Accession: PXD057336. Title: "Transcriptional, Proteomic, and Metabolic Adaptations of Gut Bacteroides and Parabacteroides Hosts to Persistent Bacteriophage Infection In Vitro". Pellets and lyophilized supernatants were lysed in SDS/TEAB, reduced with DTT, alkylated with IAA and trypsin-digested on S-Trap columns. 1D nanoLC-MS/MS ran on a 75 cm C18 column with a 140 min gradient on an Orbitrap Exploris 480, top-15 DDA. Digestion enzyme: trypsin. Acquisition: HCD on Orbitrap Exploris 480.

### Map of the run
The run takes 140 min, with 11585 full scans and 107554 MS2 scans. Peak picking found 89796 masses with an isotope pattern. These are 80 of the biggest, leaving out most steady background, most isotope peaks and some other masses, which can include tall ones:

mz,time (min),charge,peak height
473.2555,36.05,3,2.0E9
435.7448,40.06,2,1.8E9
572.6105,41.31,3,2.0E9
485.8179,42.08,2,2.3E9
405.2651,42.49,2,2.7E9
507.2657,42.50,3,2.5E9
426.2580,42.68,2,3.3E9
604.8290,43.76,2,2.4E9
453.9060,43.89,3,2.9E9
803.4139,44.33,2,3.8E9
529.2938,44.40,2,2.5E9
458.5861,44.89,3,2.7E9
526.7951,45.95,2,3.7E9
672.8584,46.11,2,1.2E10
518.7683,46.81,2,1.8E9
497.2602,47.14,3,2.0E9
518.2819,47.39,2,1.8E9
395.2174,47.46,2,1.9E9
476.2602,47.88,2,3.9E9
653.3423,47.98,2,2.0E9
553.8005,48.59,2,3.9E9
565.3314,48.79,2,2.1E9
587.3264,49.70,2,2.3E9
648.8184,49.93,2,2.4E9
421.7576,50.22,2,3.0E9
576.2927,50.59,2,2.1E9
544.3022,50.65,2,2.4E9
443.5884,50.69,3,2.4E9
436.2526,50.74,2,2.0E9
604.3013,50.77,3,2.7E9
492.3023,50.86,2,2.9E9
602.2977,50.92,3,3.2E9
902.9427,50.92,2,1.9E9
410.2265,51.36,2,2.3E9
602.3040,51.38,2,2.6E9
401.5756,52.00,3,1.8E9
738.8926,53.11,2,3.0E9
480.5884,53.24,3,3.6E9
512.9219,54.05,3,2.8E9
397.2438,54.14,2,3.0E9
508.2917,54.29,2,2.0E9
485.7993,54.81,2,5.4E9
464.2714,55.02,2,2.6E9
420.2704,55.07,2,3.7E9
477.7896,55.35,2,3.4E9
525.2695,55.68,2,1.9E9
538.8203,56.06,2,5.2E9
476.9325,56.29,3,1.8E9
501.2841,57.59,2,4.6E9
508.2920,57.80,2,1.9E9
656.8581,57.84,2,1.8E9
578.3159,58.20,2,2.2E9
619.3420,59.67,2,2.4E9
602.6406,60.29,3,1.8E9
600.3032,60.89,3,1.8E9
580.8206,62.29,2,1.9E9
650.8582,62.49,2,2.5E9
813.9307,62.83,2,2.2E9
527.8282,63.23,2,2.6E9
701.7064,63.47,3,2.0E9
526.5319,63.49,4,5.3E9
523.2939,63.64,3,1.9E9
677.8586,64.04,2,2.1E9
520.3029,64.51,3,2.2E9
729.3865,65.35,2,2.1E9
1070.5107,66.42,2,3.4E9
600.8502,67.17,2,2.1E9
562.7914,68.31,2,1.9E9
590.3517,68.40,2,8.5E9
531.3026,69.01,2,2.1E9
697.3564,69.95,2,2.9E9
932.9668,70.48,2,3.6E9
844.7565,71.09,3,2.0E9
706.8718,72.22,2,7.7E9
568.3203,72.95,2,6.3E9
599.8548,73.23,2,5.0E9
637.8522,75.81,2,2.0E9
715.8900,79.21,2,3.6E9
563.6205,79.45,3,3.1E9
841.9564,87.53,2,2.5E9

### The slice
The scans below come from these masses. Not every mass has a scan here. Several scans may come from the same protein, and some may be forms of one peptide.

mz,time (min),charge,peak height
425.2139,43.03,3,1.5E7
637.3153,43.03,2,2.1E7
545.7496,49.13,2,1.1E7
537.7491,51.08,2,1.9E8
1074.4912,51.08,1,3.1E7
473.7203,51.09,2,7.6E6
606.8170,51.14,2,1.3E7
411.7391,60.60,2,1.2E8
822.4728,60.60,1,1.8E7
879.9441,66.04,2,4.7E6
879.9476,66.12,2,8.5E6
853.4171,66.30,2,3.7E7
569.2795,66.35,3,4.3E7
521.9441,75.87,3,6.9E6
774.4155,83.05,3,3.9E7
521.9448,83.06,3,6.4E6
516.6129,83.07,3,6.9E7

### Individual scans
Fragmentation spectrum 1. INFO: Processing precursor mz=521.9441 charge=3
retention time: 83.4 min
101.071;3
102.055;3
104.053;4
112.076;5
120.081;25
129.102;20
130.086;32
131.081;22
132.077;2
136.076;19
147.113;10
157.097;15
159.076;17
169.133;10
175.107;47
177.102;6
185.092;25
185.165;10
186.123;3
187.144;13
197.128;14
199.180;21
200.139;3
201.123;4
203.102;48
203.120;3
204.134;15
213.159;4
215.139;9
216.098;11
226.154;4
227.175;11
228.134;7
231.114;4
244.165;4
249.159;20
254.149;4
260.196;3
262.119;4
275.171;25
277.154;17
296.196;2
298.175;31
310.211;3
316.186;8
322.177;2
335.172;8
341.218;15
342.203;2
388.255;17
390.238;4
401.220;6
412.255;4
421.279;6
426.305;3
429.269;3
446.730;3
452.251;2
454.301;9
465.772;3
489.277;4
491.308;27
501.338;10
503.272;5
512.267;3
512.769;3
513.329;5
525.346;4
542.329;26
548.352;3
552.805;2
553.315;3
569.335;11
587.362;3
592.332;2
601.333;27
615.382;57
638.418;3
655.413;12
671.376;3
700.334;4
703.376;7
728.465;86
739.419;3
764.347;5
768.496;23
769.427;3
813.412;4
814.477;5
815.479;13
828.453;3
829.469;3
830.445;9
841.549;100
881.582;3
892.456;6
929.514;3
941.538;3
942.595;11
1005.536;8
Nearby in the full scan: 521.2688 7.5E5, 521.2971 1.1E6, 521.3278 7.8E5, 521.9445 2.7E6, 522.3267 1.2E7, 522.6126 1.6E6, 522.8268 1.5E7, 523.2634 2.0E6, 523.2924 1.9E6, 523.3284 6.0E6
Call: SAGFPVIKDLM(ox)VDR
Conf.: 90%
Alternatives: none
From: Succinate dehydrogenase/fumarate reductase iron-sulfur subunit (DW712_13520, A0A3E4I9B3, Bacteroides intestinalis)
Explained peaks:
601.333 → y_10^2+
120.081 → immonium F
131.081 → a_2
159.076 → b_2
216.098 → b_3
569.335 → y_10-CH4SO^2+
1005.536 → y_8
703.376 → y_12^2+
892.456 → y_7
503.272 → y_8^2+
104.053 → immonium M
671.376 → y_12-CH4SO^2+
941.538 → y_8-CH4SO
828.453 → y_7-CH4SO
446.730 → y_7^2+
592.332 → y_10-H2O^2+
552.805 → y_9^2+
Further peaks fit a co-eluting peptide: TTLLNIIAGK, charge 2, m/z 522.33; its peaks: y_1 147.113, b_2 203.102, y_2 204.134, y_3 275.171, b_3 316.186, y_4 388.255, b_4 429.269, y_5 501.338, y_6 615.382, y_7 728.465, y_8 841.549, y_9 942.595

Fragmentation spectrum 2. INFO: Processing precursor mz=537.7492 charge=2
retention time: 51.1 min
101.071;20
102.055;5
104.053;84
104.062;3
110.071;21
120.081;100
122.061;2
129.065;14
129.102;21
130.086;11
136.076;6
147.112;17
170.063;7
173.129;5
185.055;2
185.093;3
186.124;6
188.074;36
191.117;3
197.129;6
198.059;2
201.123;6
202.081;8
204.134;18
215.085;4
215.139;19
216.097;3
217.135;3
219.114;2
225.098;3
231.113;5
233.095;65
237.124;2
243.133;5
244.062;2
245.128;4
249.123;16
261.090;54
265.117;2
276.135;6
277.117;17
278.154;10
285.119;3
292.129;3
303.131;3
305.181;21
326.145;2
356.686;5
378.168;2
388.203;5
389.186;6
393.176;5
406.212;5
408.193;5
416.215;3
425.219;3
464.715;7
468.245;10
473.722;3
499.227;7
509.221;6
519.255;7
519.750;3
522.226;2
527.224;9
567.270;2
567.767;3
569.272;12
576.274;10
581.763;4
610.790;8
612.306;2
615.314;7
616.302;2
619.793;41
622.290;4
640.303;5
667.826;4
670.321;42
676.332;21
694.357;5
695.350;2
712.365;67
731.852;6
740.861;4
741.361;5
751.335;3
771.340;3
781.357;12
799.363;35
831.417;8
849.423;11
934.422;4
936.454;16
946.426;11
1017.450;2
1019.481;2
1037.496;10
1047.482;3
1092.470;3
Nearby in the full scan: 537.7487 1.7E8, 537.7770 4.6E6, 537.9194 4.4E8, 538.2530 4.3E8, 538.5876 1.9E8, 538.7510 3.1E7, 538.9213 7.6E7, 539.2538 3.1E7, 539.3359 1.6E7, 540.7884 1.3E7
Call: GAFETYQMK
Conf.: 99%
Alternatives: none
From: Succinate dehydrogenase/fumarate reductase iron-sulfur subunit (DW712_13520, A0A3E4I9B3, Bacteroides intestinalis)
Explained peaks:
120.081 → immonium F
104.053 → immonium M
670.321 → y_5
799.363 → y_6
129.102 → y_1-H2O
101.071 → a_2
147.112 → y_1
129.065 → b_2
569.272 → y_4
781.357 → y_6-H2O
946.426 → y_7
130.086 → y_1-NH3
278.154 → y_2
464.715 → y_7-H2O^2+
276.135 → b_3
389.186 → y_3-NH3
136.076 → immonium Y
102.055 → immonium E
393.176 → int TYQ
388.203 → y_3-H2O
406.212 → y_3
473.722 → y_7^2+
378.168 → int FET
Further peaks fit a co-eluting peptide: MEISNTSHPFYTGK, charge 3, m/z 537.92; its peaks: y_2 204.134, b_2 261.090, y_3 305.181, y_4 468.245, y_5 615.314, y_6 712.365, y_7 849.423, y_8 936.454, y_9 1037.496

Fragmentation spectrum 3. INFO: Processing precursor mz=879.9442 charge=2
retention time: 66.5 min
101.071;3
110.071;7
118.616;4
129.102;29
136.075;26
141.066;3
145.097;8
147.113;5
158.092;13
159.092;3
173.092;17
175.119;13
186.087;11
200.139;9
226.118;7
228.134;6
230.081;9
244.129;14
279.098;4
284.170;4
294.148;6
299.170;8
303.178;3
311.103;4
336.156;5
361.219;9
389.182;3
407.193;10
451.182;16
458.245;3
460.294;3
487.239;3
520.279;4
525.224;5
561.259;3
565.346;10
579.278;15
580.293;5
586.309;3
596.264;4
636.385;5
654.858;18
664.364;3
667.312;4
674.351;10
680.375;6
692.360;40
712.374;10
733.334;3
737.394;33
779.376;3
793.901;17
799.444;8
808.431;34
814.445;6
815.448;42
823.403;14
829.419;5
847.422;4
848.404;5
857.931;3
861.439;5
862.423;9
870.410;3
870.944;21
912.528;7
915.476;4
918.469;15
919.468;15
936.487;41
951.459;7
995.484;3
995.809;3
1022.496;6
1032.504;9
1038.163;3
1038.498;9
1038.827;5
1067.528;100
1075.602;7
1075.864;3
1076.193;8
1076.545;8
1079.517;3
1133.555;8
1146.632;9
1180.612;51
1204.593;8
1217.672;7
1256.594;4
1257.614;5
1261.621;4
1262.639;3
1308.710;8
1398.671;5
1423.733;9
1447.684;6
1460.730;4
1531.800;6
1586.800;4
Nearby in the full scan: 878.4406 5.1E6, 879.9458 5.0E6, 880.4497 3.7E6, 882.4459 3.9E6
Call: TAYDKIMQAGGYVSVR
Conf.: 99%
Alternatives: none
From: Succinate dehydrogenase/fumarate reductase iron-sulfur subunit (DW712_13520, A0A3E4I9B3, Bacteroides intestinalis)
Explained peaks:
1067.528 → y_10
1180.612 → y_11
936.487 → y_9
692.360 → b_6
808.431 → y_8
737.394 → y_7
136.075 → immonium Y
870.944 → prec-H2O^2+
654.858 → y_12^2+
793.901 → y_14^2+
173.092 → b_2
451.182 → b_4
579.278 → b_5
919.468 → y_9-NH3
823.403 → b_7
244.129 → int DK
175.119 → y_1
158.092 → y_1-NH3
186.087 → int AGG
407.193 → int YDK
712.374 → y_13^2+
674.351 → b_6-H2O
361.219 → y_3
1423.733 → y_13
1308.710 → y_12
145.097 → a_2
951.459 → b_8
1022.496 → b_9
680.375 → y_6
336.156 → b_3
829.419 → y_15^2+
1398.671 → b_13
279.098 → int YD
520.279 → int YDKI
1586.800 → y_14
664.364 → a_6
101.071 → immonium Q
1079.517 → b_10

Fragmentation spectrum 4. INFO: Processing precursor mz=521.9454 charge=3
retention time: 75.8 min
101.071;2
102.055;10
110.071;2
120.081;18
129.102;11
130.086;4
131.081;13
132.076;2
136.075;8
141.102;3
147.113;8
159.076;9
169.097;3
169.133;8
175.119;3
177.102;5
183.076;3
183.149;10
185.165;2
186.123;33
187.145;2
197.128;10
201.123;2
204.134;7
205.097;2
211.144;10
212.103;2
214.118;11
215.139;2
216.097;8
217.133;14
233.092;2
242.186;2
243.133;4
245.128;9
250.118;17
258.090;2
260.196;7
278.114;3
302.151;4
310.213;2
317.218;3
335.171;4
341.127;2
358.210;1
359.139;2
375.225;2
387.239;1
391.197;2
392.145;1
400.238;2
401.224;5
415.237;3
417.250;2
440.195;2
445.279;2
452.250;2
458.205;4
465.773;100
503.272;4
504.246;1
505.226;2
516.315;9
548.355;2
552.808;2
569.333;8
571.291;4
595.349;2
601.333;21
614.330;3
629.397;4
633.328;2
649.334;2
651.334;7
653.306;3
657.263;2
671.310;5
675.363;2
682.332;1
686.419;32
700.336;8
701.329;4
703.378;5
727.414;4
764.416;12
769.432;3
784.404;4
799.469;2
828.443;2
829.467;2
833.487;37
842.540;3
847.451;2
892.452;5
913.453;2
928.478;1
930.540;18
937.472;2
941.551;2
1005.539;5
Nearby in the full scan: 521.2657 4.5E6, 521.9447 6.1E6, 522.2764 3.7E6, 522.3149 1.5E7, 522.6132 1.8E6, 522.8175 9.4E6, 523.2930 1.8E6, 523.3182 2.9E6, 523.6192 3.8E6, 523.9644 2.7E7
The same precursor as scan 1, but 8 min earlier. Recurring here: scan 1's b_2, b_3, y_7, y_8, y_8^2+, y_9^2+, y_10^2+ and y_12^2+.
Call: SAGFPVIKDLM(ox)VDR
Conf.: 90%
Alternatives: none
From: Succinate dehydrogenase/fumarate reductase iron-sulfur subunit (DW712_13520, A0A3E4I9B3, Bacteroides intestinalis)
Explained peaks:
601.333 → y_10^2+
120.081 → immonium F
131.081 → a_2
159.076 → b_2
569.333 → y_10-CH4SO^2+
216.097 → b_3
1005.539 → y_8
892.452 → y_7
703.378 → y_12^2+
503.272 → y_8^2+
175.119 → y_1
552.808 → y_9^2+
649.334 → y_5
Further peaks fit a co-eluting peptide: IPFGIAQIGK, charge 2, m/z 522.32; its peaks: y_1 147.113, y_2 204.134, b_2 211.144, y_3 317.218, b_3 358.210, b_4 415.237, y_4 445.279, y_5 516.315, y_6 629.397, y_7 686.419, b_7 727.414, y_8 833.487, y_9 930.540

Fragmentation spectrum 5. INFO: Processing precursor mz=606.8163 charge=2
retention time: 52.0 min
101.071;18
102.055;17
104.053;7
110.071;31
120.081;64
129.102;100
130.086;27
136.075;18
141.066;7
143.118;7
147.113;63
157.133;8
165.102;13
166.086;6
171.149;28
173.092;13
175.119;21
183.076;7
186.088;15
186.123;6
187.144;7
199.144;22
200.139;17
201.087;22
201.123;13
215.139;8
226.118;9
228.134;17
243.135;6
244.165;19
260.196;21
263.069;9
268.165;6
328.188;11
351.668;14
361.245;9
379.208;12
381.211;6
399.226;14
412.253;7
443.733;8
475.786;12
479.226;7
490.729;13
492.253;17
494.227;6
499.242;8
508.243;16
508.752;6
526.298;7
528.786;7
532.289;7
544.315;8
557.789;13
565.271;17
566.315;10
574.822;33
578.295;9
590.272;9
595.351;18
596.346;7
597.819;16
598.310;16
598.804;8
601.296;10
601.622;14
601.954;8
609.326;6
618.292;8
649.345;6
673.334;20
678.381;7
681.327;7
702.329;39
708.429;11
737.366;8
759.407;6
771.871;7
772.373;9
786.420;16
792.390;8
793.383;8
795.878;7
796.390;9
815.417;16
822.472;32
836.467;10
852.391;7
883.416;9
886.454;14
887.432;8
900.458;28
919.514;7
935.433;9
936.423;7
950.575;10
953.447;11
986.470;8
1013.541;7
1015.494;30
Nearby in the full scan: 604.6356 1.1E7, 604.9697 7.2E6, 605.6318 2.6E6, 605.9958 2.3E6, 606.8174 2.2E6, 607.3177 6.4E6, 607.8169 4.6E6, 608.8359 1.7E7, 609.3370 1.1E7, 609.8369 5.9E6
Call: M(ox)DKNISFTLK
Conf.: 99%
Alternatives: none
From: Succinate dehydrogenase/fumarate reductase iron-sulfur subunit (DW712_13520, A0A3E4I9B3, Bacteroides intestinalis)
Explained peaks:
129.102 → y_1-H2O
120.081 → immonium F
147.113 → y_1
574.822 → prec-CH4SO^2+
822.472 → y_7
130.086 → y_1-NH3
260.196 → y_2
595.351 → y_5
597.819 → prec-H2O^2+
598.310 → prec-NH3^2+
475.786 → y_8^2+
953.447 → b_8
708.429 → y_6
950.575 → y_8
361.245 → y_3
263.069 → b_2
935.433 → b_8-H2O
618.292 → b_5
104.053 → immonium M
852.391 → b_7
936.423 → b_8-NH3
Further peaks fit a co-eluting peptide: VVEAIHADFGR, charge 2, m/z 607.32; its peaks: y_1 175.119, b_2 199.144, b_3 328.188, y_3 379.208, b_4 399.226, y_5 565.271, y_6 702.329, y_7 815.417, y_8 886.454, y_9 1015.494

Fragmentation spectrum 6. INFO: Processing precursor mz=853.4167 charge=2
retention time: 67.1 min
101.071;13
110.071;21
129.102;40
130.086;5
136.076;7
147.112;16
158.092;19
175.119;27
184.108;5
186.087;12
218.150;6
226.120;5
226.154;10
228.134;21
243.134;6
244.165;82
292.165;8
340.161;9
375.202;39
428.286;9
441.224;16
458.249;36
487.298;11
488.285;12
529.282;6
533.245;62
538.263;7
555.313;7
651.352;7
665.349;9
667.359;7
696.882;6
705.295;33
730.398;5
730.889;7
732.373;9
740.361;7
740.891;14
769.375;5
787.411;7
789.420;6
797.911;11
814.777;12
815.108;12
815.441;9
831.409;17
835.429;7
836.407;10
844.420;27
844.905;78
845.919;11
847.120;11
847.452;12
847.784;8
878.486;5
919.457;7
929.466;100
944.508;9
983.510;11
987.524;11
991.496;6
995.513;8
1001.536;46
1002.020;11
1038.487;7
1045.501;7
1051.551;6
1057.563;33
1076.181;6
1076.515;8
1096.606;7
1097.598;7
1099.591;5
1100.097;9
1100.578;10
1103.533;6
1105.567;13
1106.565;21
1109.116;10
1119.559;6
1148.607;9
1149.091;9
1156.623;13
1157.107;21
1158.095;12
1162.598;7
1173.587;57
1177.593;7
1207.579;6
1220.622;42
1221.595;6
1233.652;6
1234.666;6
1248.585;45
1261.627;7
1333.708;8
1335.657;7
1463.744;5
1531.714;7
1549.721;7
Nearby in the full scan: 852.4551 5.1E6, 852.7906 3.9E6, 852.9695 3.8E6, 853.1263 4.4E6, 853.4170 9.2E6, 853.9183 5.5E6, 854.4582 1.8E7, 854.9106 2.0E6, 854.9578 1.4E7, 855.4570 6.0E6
Call: RFNDGDTITVEPWR
Conf.: 99%
Alternatives: none
From: Succinate dehydrogenase/fumarate reductase iron-sulfur subunit (DW712_13520, A0A3E4I9B3, Bacteroides intestinalis)
Explained peaks:
844.905 → prec-NH3^2+
533.245 → b_4
1173.587 → y_10
1001.536 → y_8
1248.585 → b_11
458.249 → y_3
705.295 → b_6
844.420 → prec-H2O^2+
175.119 → y_1
158.092 → y_1-NH3
441.224 → y_3-NH3
787.411 → y_6
1531.714 → b_13
1549.721 → y_13
Further peaks fit a co-eluting peptide: NPQGGIVKQEASIHISNLNPVDPK, charge 3, m/z 852.45; its peaks: y_1 147.112, y_2 244.165, b_3 340.161, y_5 555.313, y_9 983.510, b_10 1051.551, y_11 1233.652

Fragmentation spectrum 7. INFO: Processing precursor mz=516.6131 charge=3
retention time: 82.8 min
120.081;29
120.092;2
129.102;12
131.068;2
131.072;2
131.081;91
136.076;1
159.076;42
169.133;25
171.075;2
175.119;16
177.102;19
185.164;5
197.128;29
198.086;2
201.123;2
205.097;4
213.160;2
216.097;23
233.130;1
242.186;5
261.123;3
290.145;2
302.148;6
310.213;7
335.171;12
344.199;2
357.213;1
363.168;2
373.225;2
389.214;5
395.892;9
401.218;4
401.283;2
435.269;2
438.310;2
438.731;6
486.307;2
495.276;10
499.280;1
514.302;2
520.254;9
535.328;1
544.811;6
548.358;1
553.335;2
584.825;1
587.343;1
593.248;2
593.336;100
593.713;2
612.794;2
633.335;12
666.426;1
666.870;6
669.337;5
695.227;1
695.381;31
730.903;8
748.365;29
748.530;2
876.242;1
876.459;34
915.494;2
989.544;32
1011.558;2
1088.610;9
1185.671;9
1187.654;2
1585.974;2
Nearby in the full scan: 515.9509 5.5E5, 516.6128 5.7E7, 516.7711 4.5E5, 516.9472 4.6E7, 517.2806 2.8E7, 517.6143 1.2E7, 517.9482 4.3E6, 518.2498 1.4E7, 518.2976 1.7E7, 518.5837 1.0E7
Compared with scan 1, this peptide measures about 15.99 Da lighter. Recurring here: scan 1's b_2 and b_3. Shifted by that mass, divided by the ion's charge: that scan's y_7 to 876.459, y_7^2+ to 438.731, y_8 to 989.544, y_8^2+ to 495.276, y_9^2+ to 544.811.
Call: SAGFPVIKDLMVDR
Conf.: 99%
Alternatives: none
From: Succinate dehydrogenase/fumarate reductase iron-sulfur subunit (DW712_13520, A0A3E4I9B3, Bacteroides intestinalis)
Explained peaks:
593.336 → y_10^2+
131.081 → a_2
159.076 → b_2
876.459 → y_7
989.544 → y_8
695.381 → y_12^2+
120.081 → immonium F
748.365 → y_6
197.128 → int PV
169.133 → int PV-CO
216.097 → b_3
177.102 → int GF-CO
175.119 → y_1
633.335 → y_5
335.171 → a_4
495.276 → y_8^2+
1088.610 → y_9
520.254 → y_4
1185.671 → y_10
730.903 → y_13^2+
310.213 → int PVI
302.148 → int GFP
544.811 → y_9^2+
666.870 → y_11^2+
438.731 → y_7^2+
242.186 → int IK
185.164 → int VI-CO
389.214 → y_3
401.218 → int GFPV
205.097 → int GF
553.335 → int PVIKD
290.145 → y_2
363.168 → b_4
198.086 → b_3-H2O
1011.558 → b_10-NH3
438.310 → int PVIK
213.160 → int VI
344.199 → int FPV
915.494 → b_9
357.213 → int IKD
584.825 → y_10-NH3^2+

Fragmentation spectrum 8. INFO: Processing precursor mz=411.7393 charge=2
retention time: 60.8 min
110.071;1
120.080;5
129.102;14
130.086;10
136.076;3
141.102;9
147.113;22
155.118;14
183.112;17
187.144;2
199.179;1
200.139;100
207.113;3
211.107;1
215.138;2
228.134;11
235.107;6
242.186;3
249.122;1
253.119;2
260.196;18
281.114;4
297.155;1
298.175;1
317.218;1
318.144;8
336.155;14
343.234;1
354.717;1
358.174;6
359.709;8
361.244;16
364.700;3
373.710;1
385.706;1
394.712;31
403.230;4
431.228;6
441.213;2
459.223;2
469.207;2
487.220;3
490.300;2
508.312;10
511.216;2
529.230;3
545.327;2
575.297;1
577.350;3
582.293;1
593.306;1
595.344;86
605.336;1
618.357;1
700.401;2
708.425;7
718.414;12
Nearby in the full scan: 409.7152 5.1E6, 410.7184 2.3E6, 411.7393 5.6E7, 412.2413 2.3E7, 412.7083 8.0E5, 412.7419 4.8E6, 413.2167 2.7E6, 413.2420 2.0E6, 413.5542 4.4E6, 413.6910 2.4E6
Relative to scan 5, this peptide measures about 390.15 Da lighter. The peaks in common include that scan's y_1, y_2, y_3, y_5 and y_6. Moved by the same mass: scan 5's b_5 to 228.134 (b_2 here).
Call: NISFTLK
Conf.: 99%
Alternatives: none
From: Succinate dehydrogenase/fumarate reductase iron-sulfur subunit (DW712_13520, A0A3E4I9B3, Bacteroides intestinalis)
Explained peaks:
200.139 → a_2
595.344 → y_5
147.113 → y_1
260.196 → y_2
361.244 → y_3
129.102 → y_1-H2O
336.155 → int SFT
228.134 → b_2
508.312 → y_4
130.086 → y_1-NH3
318.144 → int SFT-H2O
708.425 → y_6
235.107 → int SF
120.080 → immonium F
403.230 → prec-NH3^2+
207.113 → int SF-CO
242.186 → y_2-H2O
187.144 → int TL-CO
490.300 → y_4-H2O
215.138 → int TL
343.234 → y_3-H2O
211.107 → b_2-NH3
297.155 → b_3-H2O
298.175 → y_5^2+
354.717 → y_6^2+
249.122 → int FT

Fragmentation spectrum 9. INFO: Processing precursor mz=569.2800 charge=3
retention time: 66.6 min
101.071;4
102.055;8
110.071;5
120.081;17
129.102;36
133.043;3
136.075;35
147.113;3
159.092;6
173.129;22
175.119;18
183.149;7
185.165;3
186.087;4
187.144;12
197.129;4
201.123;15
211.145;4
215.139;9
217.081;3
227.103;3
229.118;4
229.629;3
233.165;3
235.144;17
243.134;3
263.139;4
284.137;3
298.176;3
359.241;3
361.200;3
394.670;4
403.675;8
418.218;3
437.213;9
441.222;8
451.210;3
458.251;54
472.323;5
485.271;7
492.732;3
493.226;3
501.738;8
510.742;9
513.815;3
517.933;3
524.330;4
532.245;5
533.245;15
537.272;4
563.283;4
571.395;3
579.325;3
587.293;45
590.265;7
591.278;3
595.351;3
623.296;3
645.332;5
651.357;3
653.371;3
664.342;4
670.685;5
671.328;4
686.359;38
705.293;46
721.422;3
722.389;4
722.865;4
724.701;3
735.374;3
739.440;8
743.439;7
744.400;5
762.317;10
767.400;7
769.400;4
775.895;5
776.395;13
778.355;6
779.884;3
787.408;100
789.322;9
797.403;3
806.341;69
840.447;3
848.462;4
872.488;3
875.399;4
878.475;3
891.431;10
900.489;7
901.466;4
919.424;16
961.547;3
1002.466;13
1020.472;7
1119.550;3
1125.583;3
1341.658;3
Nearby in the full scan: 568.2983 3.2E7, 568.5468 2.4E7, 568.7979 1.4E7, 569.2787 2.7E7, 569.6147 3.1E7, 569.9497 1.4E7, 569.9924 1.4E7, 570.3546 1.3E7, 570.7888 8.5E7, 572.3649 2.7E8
Same neutral mass as scan 6, at another charge and at about the same time. Shared peaks include scan 6's b_4, b_6, y_1, y_3 and y_6.
Call: RFNDGDTITVEPWR
Conf.: 99%
Alternatives: none
From: Succinate dehydrogenase/fumarate reductase iron-sulfur subunit (DW712_13520, A0A3E4I9B3, Bacteroides intestinalis)
Explained peaks:
787.408 → y_6
806.341 → b_7
458.251 → y_3
705.293 → b_6
587.293 → y_4
686.359 → y_5
173.129 → int TV-CO
175.119 → y_1
120.081 → immonium F
919.424 → b_8
533.245 → b_4
201.123 → int TV
1002.466 → b_9-H2O
187.144 → int TI-CO
891.431 → a_8
215.139 → int TI
789.322 → b_7-NH3
510.742 → b_9^2+
403.675 → b_7^2+
102.055 → immonium E
501.738 → b_9-H2O^2+
441.222 → y_3-NH3
900.489 → y_7
1020.472 → b_9
590.265 → b_5
159.092 → immonium W
769.400 → y_6-H2O
394.670 → b_7-H2O^2+
229.118 → int VE
197.129 → int TI-H2O
563.283 → prec-H2O^3+
451.210 → b_8-H2O^2+
284.137 → int PW
227.103 → int EP
229.629 → y_3^2+
1119.550 → b_10
418.218 → b_3
217.081 → int DT
361.200 → y_2
Further peaks fit a co-eluting peptide: KPAVIETPEGDVIAIR, charge 3, m/z 569.99; its peaks: y_3 359.241, y_4 472.323, y_5 571.395, y_7 743.439, y_8 872.488

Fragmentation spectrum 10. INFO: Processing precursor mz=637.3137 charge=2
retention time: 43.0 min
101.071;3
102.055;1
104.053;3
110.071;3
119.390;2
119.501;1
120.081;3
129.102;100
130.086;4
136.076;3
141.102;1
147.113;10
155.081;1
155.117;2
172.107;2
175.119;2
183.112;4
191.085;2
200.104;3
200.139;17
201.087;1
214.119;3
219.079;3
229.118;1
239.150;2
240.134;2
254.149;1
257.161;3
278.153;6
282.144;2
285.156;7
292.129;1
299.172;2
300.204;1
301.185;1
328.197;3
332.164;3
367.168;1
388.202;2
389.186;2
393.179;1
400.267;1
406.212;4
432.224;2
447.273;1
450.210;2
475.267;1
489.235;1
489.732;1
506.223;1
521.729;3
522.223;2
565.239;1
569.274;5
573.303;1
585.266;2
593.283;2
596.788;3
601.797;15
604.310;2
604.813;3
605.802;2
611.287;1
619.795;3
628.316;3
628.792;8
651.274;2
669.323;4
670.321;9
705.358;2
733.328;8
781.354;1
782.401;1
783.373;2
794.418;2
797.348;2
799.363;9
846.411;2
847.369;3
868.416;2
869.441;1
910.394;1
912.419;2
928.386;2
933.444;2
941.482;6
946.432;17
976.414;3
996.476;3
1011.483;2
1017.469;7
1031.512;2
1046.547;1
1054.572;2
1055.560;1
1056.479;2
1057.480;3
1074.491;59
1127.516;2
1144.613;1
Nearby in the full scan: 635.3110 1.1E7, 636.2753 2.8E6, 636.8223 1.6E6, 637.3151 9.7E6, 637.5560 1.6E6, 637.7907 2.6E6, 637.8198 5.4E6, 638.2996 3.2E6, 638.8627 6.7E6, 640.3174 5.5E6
Compared with scan 2, the neutral mass is about 199.13 Da heavier. The peaks in common include that scan's y_1, y_2, y_3, y_4, y_5, y_6 and y_7. Shifted by that mass: that scan's b_2 to 328.197 (b_4 here), b_3 to 475.267 (b_5 here).
Call: AKGAFETYQMK
Conf.: 99%
Alternatives: none
From: Succinate dehydrogenase/fumarate reductase iron-sulfur subunit (DW712_13520, A0A3E4I9B3, Bacteroides intestinalis)
Explained peaks:
129.102 → y_1-H2O
1074.491 → y_9
200.139 → b_2
946.432 → y_7
601.797 → y_10^2+
147.113 → y_1
799.363 → y_6
670.321 → y_5
1017.469 → y_8
278.153 → y_2
569.274 → y_4
130.086 → y_1-NH3
183.112 → b_2-NH3
406.212 → y_3
996.476 → b_9
136.076 → immonium Y
628.316 → prec-H2O^2+
328.197 → b_4
101.071 → immonium Q
257.161 → b_3
120.081 → immonium F
104.053 → immonium M
389.186 → y_3-NH3
868.416 → b_8
705.358 → b_7
1056.479 → y_9-H2O
1127.516 → b_10
604.310 → b_6
388.202 → y_3-H2O
240.134 → b_3-NH3
593.283 → y_10-NH3^2+
239.150 → b_3-H2O
489.732 → b_9-H2O^2+
300.204 → a_4
475.267 → b_5
781.354 → y_6-H2O
292.129 → int YQ
102.055 → immonium E
447.273 → a_5
393.179 → int TYQ
Further peaks fit a co-eluting peptide: QAVENPADGAM(ox)R, charge 2, m/z 637.79; its peaks: y_1 175.119, b_2 200.104, b_3 299.172, y_4 450.210, y_5 565.239, y_7 733.328, y_8 847.369, y_9 976.414

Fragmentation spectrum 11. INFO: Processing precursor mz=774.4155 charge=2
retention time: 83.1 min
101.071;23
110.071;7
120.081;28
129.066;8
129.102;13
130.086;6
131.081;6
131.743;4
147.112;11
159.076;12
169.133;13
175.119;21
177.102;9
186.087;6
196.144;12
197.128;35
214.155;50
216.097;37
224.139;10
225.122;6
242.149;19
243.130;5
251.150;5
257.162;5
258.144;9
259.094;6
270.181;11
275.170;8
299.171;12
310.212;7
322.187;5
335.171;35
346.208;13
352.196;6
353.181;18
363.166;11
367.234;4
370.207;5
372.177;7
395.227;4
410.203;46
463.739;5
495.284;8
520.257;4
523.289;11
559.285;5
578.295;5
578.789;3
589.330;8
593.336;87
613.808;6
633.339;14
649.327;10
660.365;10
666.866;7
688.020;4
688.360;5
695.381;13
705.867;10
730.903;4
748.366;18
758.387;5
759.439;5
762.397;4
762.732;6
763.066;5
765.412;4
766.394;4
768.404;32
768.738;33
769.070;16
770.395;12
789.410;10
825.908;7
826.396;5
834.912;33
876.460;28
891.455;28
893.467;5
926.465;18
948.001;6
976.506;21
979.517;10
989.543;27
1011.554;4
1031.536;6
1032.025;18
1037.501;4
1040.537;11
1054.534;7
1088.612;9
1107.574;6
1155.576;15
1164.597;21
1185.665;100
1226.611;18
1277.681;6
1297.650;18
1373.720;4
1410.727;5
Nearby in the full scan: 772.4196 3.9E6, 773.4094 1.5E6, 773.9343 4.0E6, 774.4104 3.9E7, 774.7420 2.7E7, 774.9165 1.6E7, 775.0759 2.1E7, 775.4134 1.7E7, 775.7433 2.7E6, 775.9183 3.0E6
The same neutral mass as scan 7, at another charge and at about the same time. Shared peaks include scan 7's y_7, y_8, y_9, y_10, y_10^2+, y_11^2+, y_12^2+ and y_13^2+.
Call: SAGFPVIKDLMVDR
Conf.: 99%
Alternatives: none
From: Succinate dehydrogenase/fumarate reductase iron-sulfur subunit (DW712_13520, A0A3E4I9B3, Bacteroides intestinalis)
Explained peaks:
1185.665 → y_10
593.336 → y_10^2+
216.097 → b_3
335.171 → a_4
876.460 → y_7
120.081 → immonium F
989.543 → y_8
175.119 → y_1
748.366 → y_6
633.339 → y_5
695.381 → y_12^2+
159.076 → b_2
363.166 → b_4
1088.612 → y_9
666.866 → y_11^2+
310.212 → int PVI
131.081 → a_2
559.285 → b_6
765.412 → prec-H2O^2+
730.903 → y_13^2+
1011.554 → b_10-NH3
1373.720 → b_13
520.257 → y_4
Further peaks fit a co-eluting peptide: QIQGLIEELAATQHEAGSVAQK, charge 3, m/z 774.41; its peaks: y_1 147.112, b_2 242.149, y_2 275.170, y_3 346.208, b_3 370.207, y_6 589.330, y_7 660.365, y_8 789.410, y_9 926.465, y_11 1155.576, y_12 1226.611, y_13 1297.650, y_14 1410.727

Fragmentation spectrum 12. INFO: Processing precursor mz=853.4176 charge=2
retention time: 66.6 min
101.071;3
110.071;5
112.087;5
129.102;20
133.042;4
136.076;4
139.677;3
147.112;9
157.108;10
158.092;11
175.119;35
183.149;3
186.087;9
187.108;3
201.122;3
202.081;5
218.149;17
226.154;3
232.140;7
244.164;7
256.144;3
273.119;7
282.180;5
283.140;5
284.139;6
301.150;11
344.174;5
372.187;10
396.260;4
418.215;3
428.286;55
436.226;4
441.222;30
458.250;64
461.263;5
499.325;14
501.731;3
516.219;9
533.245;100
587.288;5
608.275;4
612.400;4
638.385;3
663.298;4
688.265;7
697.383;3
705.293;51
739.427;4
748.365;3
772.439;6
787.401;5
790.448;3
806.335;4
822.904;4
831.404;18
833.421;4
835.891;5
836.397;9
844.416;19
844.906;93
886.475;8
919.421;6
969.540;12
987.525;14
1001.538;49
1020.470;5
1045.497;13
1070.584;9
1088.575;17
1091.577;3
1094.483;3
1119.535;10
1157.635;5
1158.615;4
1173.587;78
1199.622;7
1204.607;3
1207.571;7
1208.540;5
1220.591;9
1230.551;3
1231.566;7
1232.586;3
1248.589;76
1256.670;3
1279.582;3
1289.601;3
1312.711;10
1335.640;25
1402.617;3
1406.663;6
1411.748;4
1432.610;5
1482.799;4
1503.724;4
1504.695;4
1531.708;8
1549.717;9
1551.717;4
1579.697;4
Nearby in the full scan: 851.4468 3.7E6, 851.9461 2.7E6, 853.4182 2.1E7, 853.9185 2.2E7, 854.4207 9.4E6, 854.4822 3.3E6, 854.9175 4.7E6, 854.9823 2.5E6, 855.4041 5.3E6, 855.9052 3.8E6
Same precursor as scan 6 and at about the same time. Recurring here: scan 6's b_11, b_13, y_1, y_3, y_6, y_8, y_10 and y_13.
Call: RFNDGDTITVEPWR
Conf.: 99%
Alternatives: none
From: Succinate dehydrogenase/fumarate reductase iron-sulfur subunit (DW712_13520, A0A3E4I9B3, Bacteroides intestinalis)
Explained peaks:
533.245 → b_4
844.906 → prec-NH3^2+
1173.587 → y_10
1248.589 → b_11
458.250 → y_3
705.293 → b_6
1001.538 → y_8
175.119 → y_1
441.222 → y_3-NH3
844.416 → prec-H2O^2+
158.092 → y_1-NH3
157.108 → y_1-H2O
1119.535 → b_10
516.219 → b_4-NH3
1549.717 → y_13
1220.591 → a_11
1531.708 → b_13
1231.566 → b_11-NH3
688.265 → b_6-NH3
919.421 → b_8
284.139 → int PW
787.401 → y_6
344.174 → y_2-NH3
1020.470 → b_9
112.087 → immonium R-NH3
587.288 → y_4
1503.724 → a_13
806.335 → b_7
418.215 → b_3
1230.551 → b_11-H2O
201.122 → int TV
256.144 → int PW-CO
501.731 → b_9-H2O^2+

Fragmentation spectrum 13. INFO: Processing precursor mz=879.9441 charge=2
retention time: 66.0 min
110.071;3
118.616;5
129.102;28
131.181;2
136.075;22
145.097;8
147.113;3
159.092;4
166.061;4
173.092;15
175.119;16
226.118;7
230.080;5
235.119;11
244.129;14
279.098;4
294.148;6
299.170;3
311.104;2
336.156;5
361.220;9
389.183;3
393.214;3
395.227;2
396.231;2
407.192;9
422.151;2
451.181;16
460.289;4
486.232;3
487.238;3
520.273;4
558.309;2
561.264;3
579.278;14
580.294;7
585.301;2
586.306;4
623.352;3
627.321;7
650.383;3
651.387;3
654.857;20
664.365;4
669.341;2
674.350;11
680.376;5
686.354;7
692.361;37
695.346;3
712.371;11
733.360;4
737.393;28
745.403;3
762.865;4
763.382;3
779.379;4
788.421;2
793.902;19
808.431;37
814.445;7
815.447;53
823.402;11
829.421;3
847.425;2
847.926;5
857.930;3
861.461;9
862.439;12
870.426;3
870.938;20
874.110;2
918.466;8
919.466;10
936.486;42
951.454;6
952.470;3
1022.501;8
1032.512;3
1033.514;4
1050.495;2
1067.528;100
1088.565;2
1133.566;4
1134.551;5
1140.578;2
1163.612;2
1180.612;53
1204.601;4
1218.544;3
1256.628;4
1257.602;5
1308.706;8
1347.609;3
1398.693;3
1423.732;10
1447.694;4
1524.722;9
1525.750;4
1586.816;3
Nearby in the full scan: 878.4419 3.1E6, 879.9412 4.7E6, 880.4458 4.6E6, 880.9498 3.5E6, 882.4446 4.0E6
Same precursor as scan 3 and at about the same time. The peaks in common include that scan's y_10, y_11, y_12, y_12^2+, y_13, y_13^2+, y_14^2+ and y_15^2+.
Call: TAYDKIMQAGGYVSVR
Conf.: 99%
Alternatives: none
From: Succinate dehydrogenase/fumarate reductase iron-sulfur subunit (DW712_13520, A0A3E4I9B3, Bacteroides intestinalis)
Explained peaks:
1067.528 → y_10
1180.612 → y_11
936.486 → y_9
692.361 → b_6
808.431 → y_8
737.393 → y_7
136.075 → immonium Y
654.857 → y_12^2+
870.938 → prec-H2O^2+
793.902 → y_14^2+
451.181 → b_4
175.119 → y_1
173.092 → b_2
579.278 → b_5
244.129 → int DK
823.402 → b_7
674.350 → b_6-H2O
712.371 → y_13^2+
919.466 → y_9-NH3
1423.732 → y_13
361.220 → y_3
407.192 → int YDK
1022.501 → b_9
145.097 → a_2
1308.706 → y_12
951.454 → b_8
336.156 → b_3
680.376 → y_6
520.273 → int YDKI
279.098 → int YD
460.289 → y_4
664.365 → a_6
561.264 → b_5-H2O
829.421 → y_15^2+
623.352 → y_5
1050.495 → y_10-NH3

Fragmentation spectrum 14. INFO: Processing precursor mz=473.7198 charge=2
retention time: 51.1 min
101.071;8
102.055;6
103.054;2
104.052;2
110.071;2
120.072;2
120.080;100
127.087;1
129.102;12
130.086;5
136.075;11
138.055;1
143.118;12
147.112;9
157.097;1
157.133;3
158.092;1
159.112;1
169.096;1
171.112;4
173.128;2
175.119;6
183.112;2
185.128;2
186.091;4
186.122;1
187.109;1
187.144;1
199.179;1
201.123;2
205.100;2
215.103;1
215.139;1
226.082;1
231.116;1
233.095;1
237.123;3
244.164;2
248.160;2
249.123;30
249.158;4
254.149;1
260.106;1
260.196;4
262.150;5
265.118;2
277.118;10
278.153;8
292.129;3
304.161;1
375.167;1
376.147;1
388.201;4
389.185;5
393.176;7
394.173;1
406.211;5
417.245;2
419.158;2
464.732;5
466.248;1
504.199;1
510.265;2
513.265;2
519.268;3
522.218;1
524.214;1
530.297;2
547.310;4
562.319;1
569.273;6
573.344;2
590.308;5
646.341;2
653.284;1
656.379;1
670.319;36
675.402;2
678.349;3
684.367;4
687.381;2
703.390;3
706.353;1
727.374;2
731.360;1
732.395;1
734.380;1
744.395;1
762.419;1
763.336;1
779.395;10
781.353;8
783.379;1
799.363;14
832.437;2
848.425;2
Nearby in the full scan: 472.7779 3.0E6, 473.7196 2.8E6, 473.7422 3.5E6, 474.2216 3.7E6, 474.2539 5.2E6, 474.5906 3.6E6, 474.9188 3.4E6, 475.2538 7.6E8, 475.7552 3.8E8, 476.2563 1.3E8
Against scan 2, the neutral mass is about 128.06 Da lighter. The two peak together, so the shorter may have broken off the longer in the ion source. The peaks in common include scan 2's y_1, y_2, y_3, y_4, y_5 and y_6.
Call: FETYQMK
Conf.: 99%
Alternatives: none
From: Succinate dehydrogenase/fumarate reductase iron-sulfur subunit (DW712_13520, A0A3E4I9B3, Bacteroides intestinalis)
Explained peaks:
120.080 → immonium F
670.319 → y_5
249.123 → a_2
799.363 → y_6
129.102 → y_1-H2O
136.075 → immonium Y
277.118 → b_2
147.112 → y_1
101.071 → immonium Q
781.353 → y_6-H2O
278.153 → y_2
393.176 → int TYQ
102.055 → immonium E
569.273 → y_4
389.185 → y_3-NH3
406.211 → y_3
130.086 → y_1-NH3
388.201 → y_3-H2O
292.129 → int YQ
237.123 → int TY-CO
265.118 → int TY
104.052 → immonium M
522.218 → int ETYQ
375.167 → int TYQ-H2O
260.106 → int QM
524.214 → int TYQM

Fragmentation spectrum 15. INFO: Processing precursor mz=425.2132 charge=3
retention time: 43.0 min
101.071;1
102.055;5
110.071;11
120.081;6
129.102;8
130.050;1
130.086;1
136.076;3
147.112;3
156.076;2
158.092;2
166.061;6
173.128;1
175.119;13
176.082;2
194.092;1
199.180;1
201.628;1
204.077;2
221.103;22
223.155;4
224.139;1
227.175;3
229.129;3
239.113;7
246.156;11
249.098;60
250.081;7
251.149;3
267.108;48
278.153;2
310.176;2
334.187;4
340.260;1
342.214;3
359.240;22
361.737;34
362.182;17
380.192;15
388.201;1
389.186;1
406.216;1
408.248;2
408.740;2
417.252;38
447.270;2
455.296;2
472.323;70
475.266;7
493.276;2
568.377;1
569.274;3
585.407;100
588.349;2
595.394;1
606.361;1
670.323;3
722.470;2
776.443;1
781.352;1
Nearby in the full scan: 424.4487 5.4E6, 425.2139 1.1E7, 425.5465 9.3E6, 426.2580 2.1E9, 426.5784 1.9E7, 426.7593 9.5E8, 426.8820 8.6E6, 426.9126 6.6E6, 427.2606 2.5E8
Same neutral mass as scan 10, in a different charge state and at about the same time. The peaks in common include scan 10's b_5, y_1, y_2, y_4 and y_5.
Call: AKGAFETYQMK
Conf.: 90%
Alternatives: none
From: Succinate dehydrogenase/fumarate reductase iron-sulfur subunit (DW712_13520, A0A3E4I9B3, Bacteroides intestinalis)
Explained peaks:
129.102 → y_1-H2O
475.266 → b_5
120.081 → b_3-H2O^2+
102.055 → immonium E
229.129 → b_5-H2O^2+
147.112 → y_1
136.076 → immonium Y
569.274 → y_4
670.323 → y_5
447.270 → a_5
278.153 → y_2
130.086 → y_1-NH3
389.186 → y_3-NH3
781.352 → y_6-H2O
101.071 → immonium Q
388.201 → y_3-H2O

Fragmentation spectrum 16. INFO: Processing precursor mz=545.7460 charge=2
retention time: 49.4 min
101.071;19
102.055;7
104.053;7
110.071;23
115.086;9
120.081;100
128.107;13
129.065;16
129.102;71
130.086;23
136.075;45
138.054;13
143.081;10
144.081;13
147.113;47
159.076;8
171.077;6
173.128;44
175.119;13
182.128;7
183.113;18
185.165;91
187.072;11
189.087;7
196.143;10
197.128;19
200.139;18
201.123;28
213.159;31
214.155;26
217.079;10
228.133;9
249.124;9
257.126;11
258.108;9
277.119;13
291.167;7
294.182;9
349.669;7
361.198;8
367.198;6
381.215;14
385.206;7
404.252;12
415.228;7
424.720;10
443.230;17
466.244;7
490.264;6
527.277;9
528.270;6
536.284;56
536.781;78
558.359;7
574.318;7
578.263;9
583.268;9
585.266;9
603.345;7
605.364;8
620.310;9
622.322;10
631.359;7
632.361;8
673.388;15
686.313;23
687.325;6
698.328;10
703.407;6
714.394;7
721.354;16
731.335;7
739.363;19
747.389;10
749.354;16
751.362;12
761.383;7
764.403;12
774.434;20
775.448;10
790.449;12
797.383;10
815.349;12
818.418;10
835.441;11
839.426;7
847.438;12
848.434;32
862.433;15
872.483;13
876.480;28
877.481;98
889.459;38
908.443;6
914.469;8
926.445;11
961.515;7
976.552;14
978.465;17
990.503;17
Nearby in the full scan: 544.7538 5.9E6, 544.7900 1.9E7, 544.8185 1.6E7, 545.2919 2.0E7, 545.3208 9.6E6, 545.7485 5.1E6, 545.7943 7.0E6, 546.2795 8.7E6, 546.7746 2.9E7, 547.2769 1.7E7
Compared with scan 2, this peptide measures about 15.99 Da heavier. The peaks in common include scan 2's b_2 and y_1. Moved by the same mass: scan 2's y_4 to 585.266, y_5 to 686.313, y_6 to 815.349.
Call: GAFETYQM(ox)K
Conf.: 99%
Alternatives: none
From: Succinate dehydrogenase/fumarate reductase iron-sulfur subunit (DW712_13520, A0A3E4I9B3, Bacteroides intestinalis)
Explained peaks:
120.081 → immonium F
129.102 → y_1-H2O
147.113 → y_1
136.075 → immonium Y
686.313 → y_5
130.086 → y_1-NH3
101.071 → a_2
129.065 → b_2
277.119 → y_2-NH3
815.349 → y_6
585.266 → y_4
104.053 → immonium M
102.055 → immonium E

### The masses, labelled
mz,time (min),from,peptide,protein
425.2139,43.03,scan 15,AKGAFETYQMK,Succinate dehydrogenase/fumarate reductase iron-sulfur subunit (A0A3E4I9B3)
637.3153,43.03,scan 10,AKGAFETYQMK,Succinate dehydrogenase/fumarate reductase iron-sulfur subunit (A0A3E4I9B3)
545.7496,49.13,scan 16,GAFETYQM(ox)K,Succinate dehydrogenase/fumarate reductase iron-sulfur subunit (A0A3E4I9B3)
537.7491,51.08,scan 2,GAFETYQMK,Succinate dehydrogenase/fumarate reductase iron-sulfur subunit (A0A3E4I9B3)
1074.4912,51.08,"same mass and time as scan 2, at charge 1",GAFETYQMK,Succinate dehydrogenase/fumarate reductase iron-sulfur subunit (A0A3E4I9B3)
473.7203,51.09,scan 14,FETYQMK,Succinate dehydrogenase/fumarate reductase iron-sulfur subunit (A0A3E4I9B3)
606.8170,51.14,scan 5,M(ox)DKNISFTLK,Succinate dehydrogenase/fumarate reductase iron-sulfur subunit (A0A3E4I9B3)
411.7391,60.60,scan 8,NISFTLK,Succinate dehydrogenase/fumarate reductase iron-sulfur subunit (A0A3E4I9B3)
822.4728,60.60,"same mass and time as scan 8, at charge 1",NISFTLK,Succinate dehydrogenase/fumarate reductase iron-sulfur subunit (A0A3E4I9B3)
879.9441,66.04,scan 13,TAYDKIMQAGGYVSVR,Succinate dehydrogenase/fumarate reductase iron-sulfur subunit (A0A3E4I9B3)
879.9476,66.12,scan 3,TAYDKIMQAGGYVSVR,Succinate dehydrogenase/fumarate reductase iron-sulfur subunit (A0A3E4I9B3)
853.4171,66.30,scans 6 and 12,RFNDGDTITVEPWR,Succinate dehydrogenase/fumarate reductase iron-sulfur subunit (A0A3E4I9B3)
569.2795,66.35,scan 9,RFNDGDTITVEPWR,Succinate dehydrogenase/fumarate reductase iron-sulfur subunit (A0A3E4I9B3)
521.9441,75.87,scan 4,SAGFPVIKDLM(ox)VDR,Succinate dehydrogenase/fumarate reductase iron-sulfur subunit (A0A3E4I9B3)
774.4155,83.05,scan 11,SAGFPVIKDLMVDR,Succinate dehydrogenase/fumarate reductase iron-sulfur subunit (A0A3E4I9B3)
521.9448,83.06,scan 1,SAGFPVIKDLM(ox)VDR,Succinate dehydrogenase/fumarate reductase iron-sulfur subunit (A0A3E4I9B3)
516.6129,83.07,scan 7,SAGFPVIKDLMVDR,Succinate dehydrogenase/fumarate reductase iron-sulfur subunit (A0A3E4I9B3)

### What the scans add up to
- Scans 1, 2, 3, 4, 5, 6, 7, 8, 9, 10, 11, 12, 13, 14, 15 and 16: 8 peptides of Succinate dehydrogenase/fumarate reductase iron-sulfur subunit (DW712_13520, A0A3E4I9B3, Bacteroides intestinalis). These scans cover residues 1-10, 19-29 and 94-137 of its 251 residues.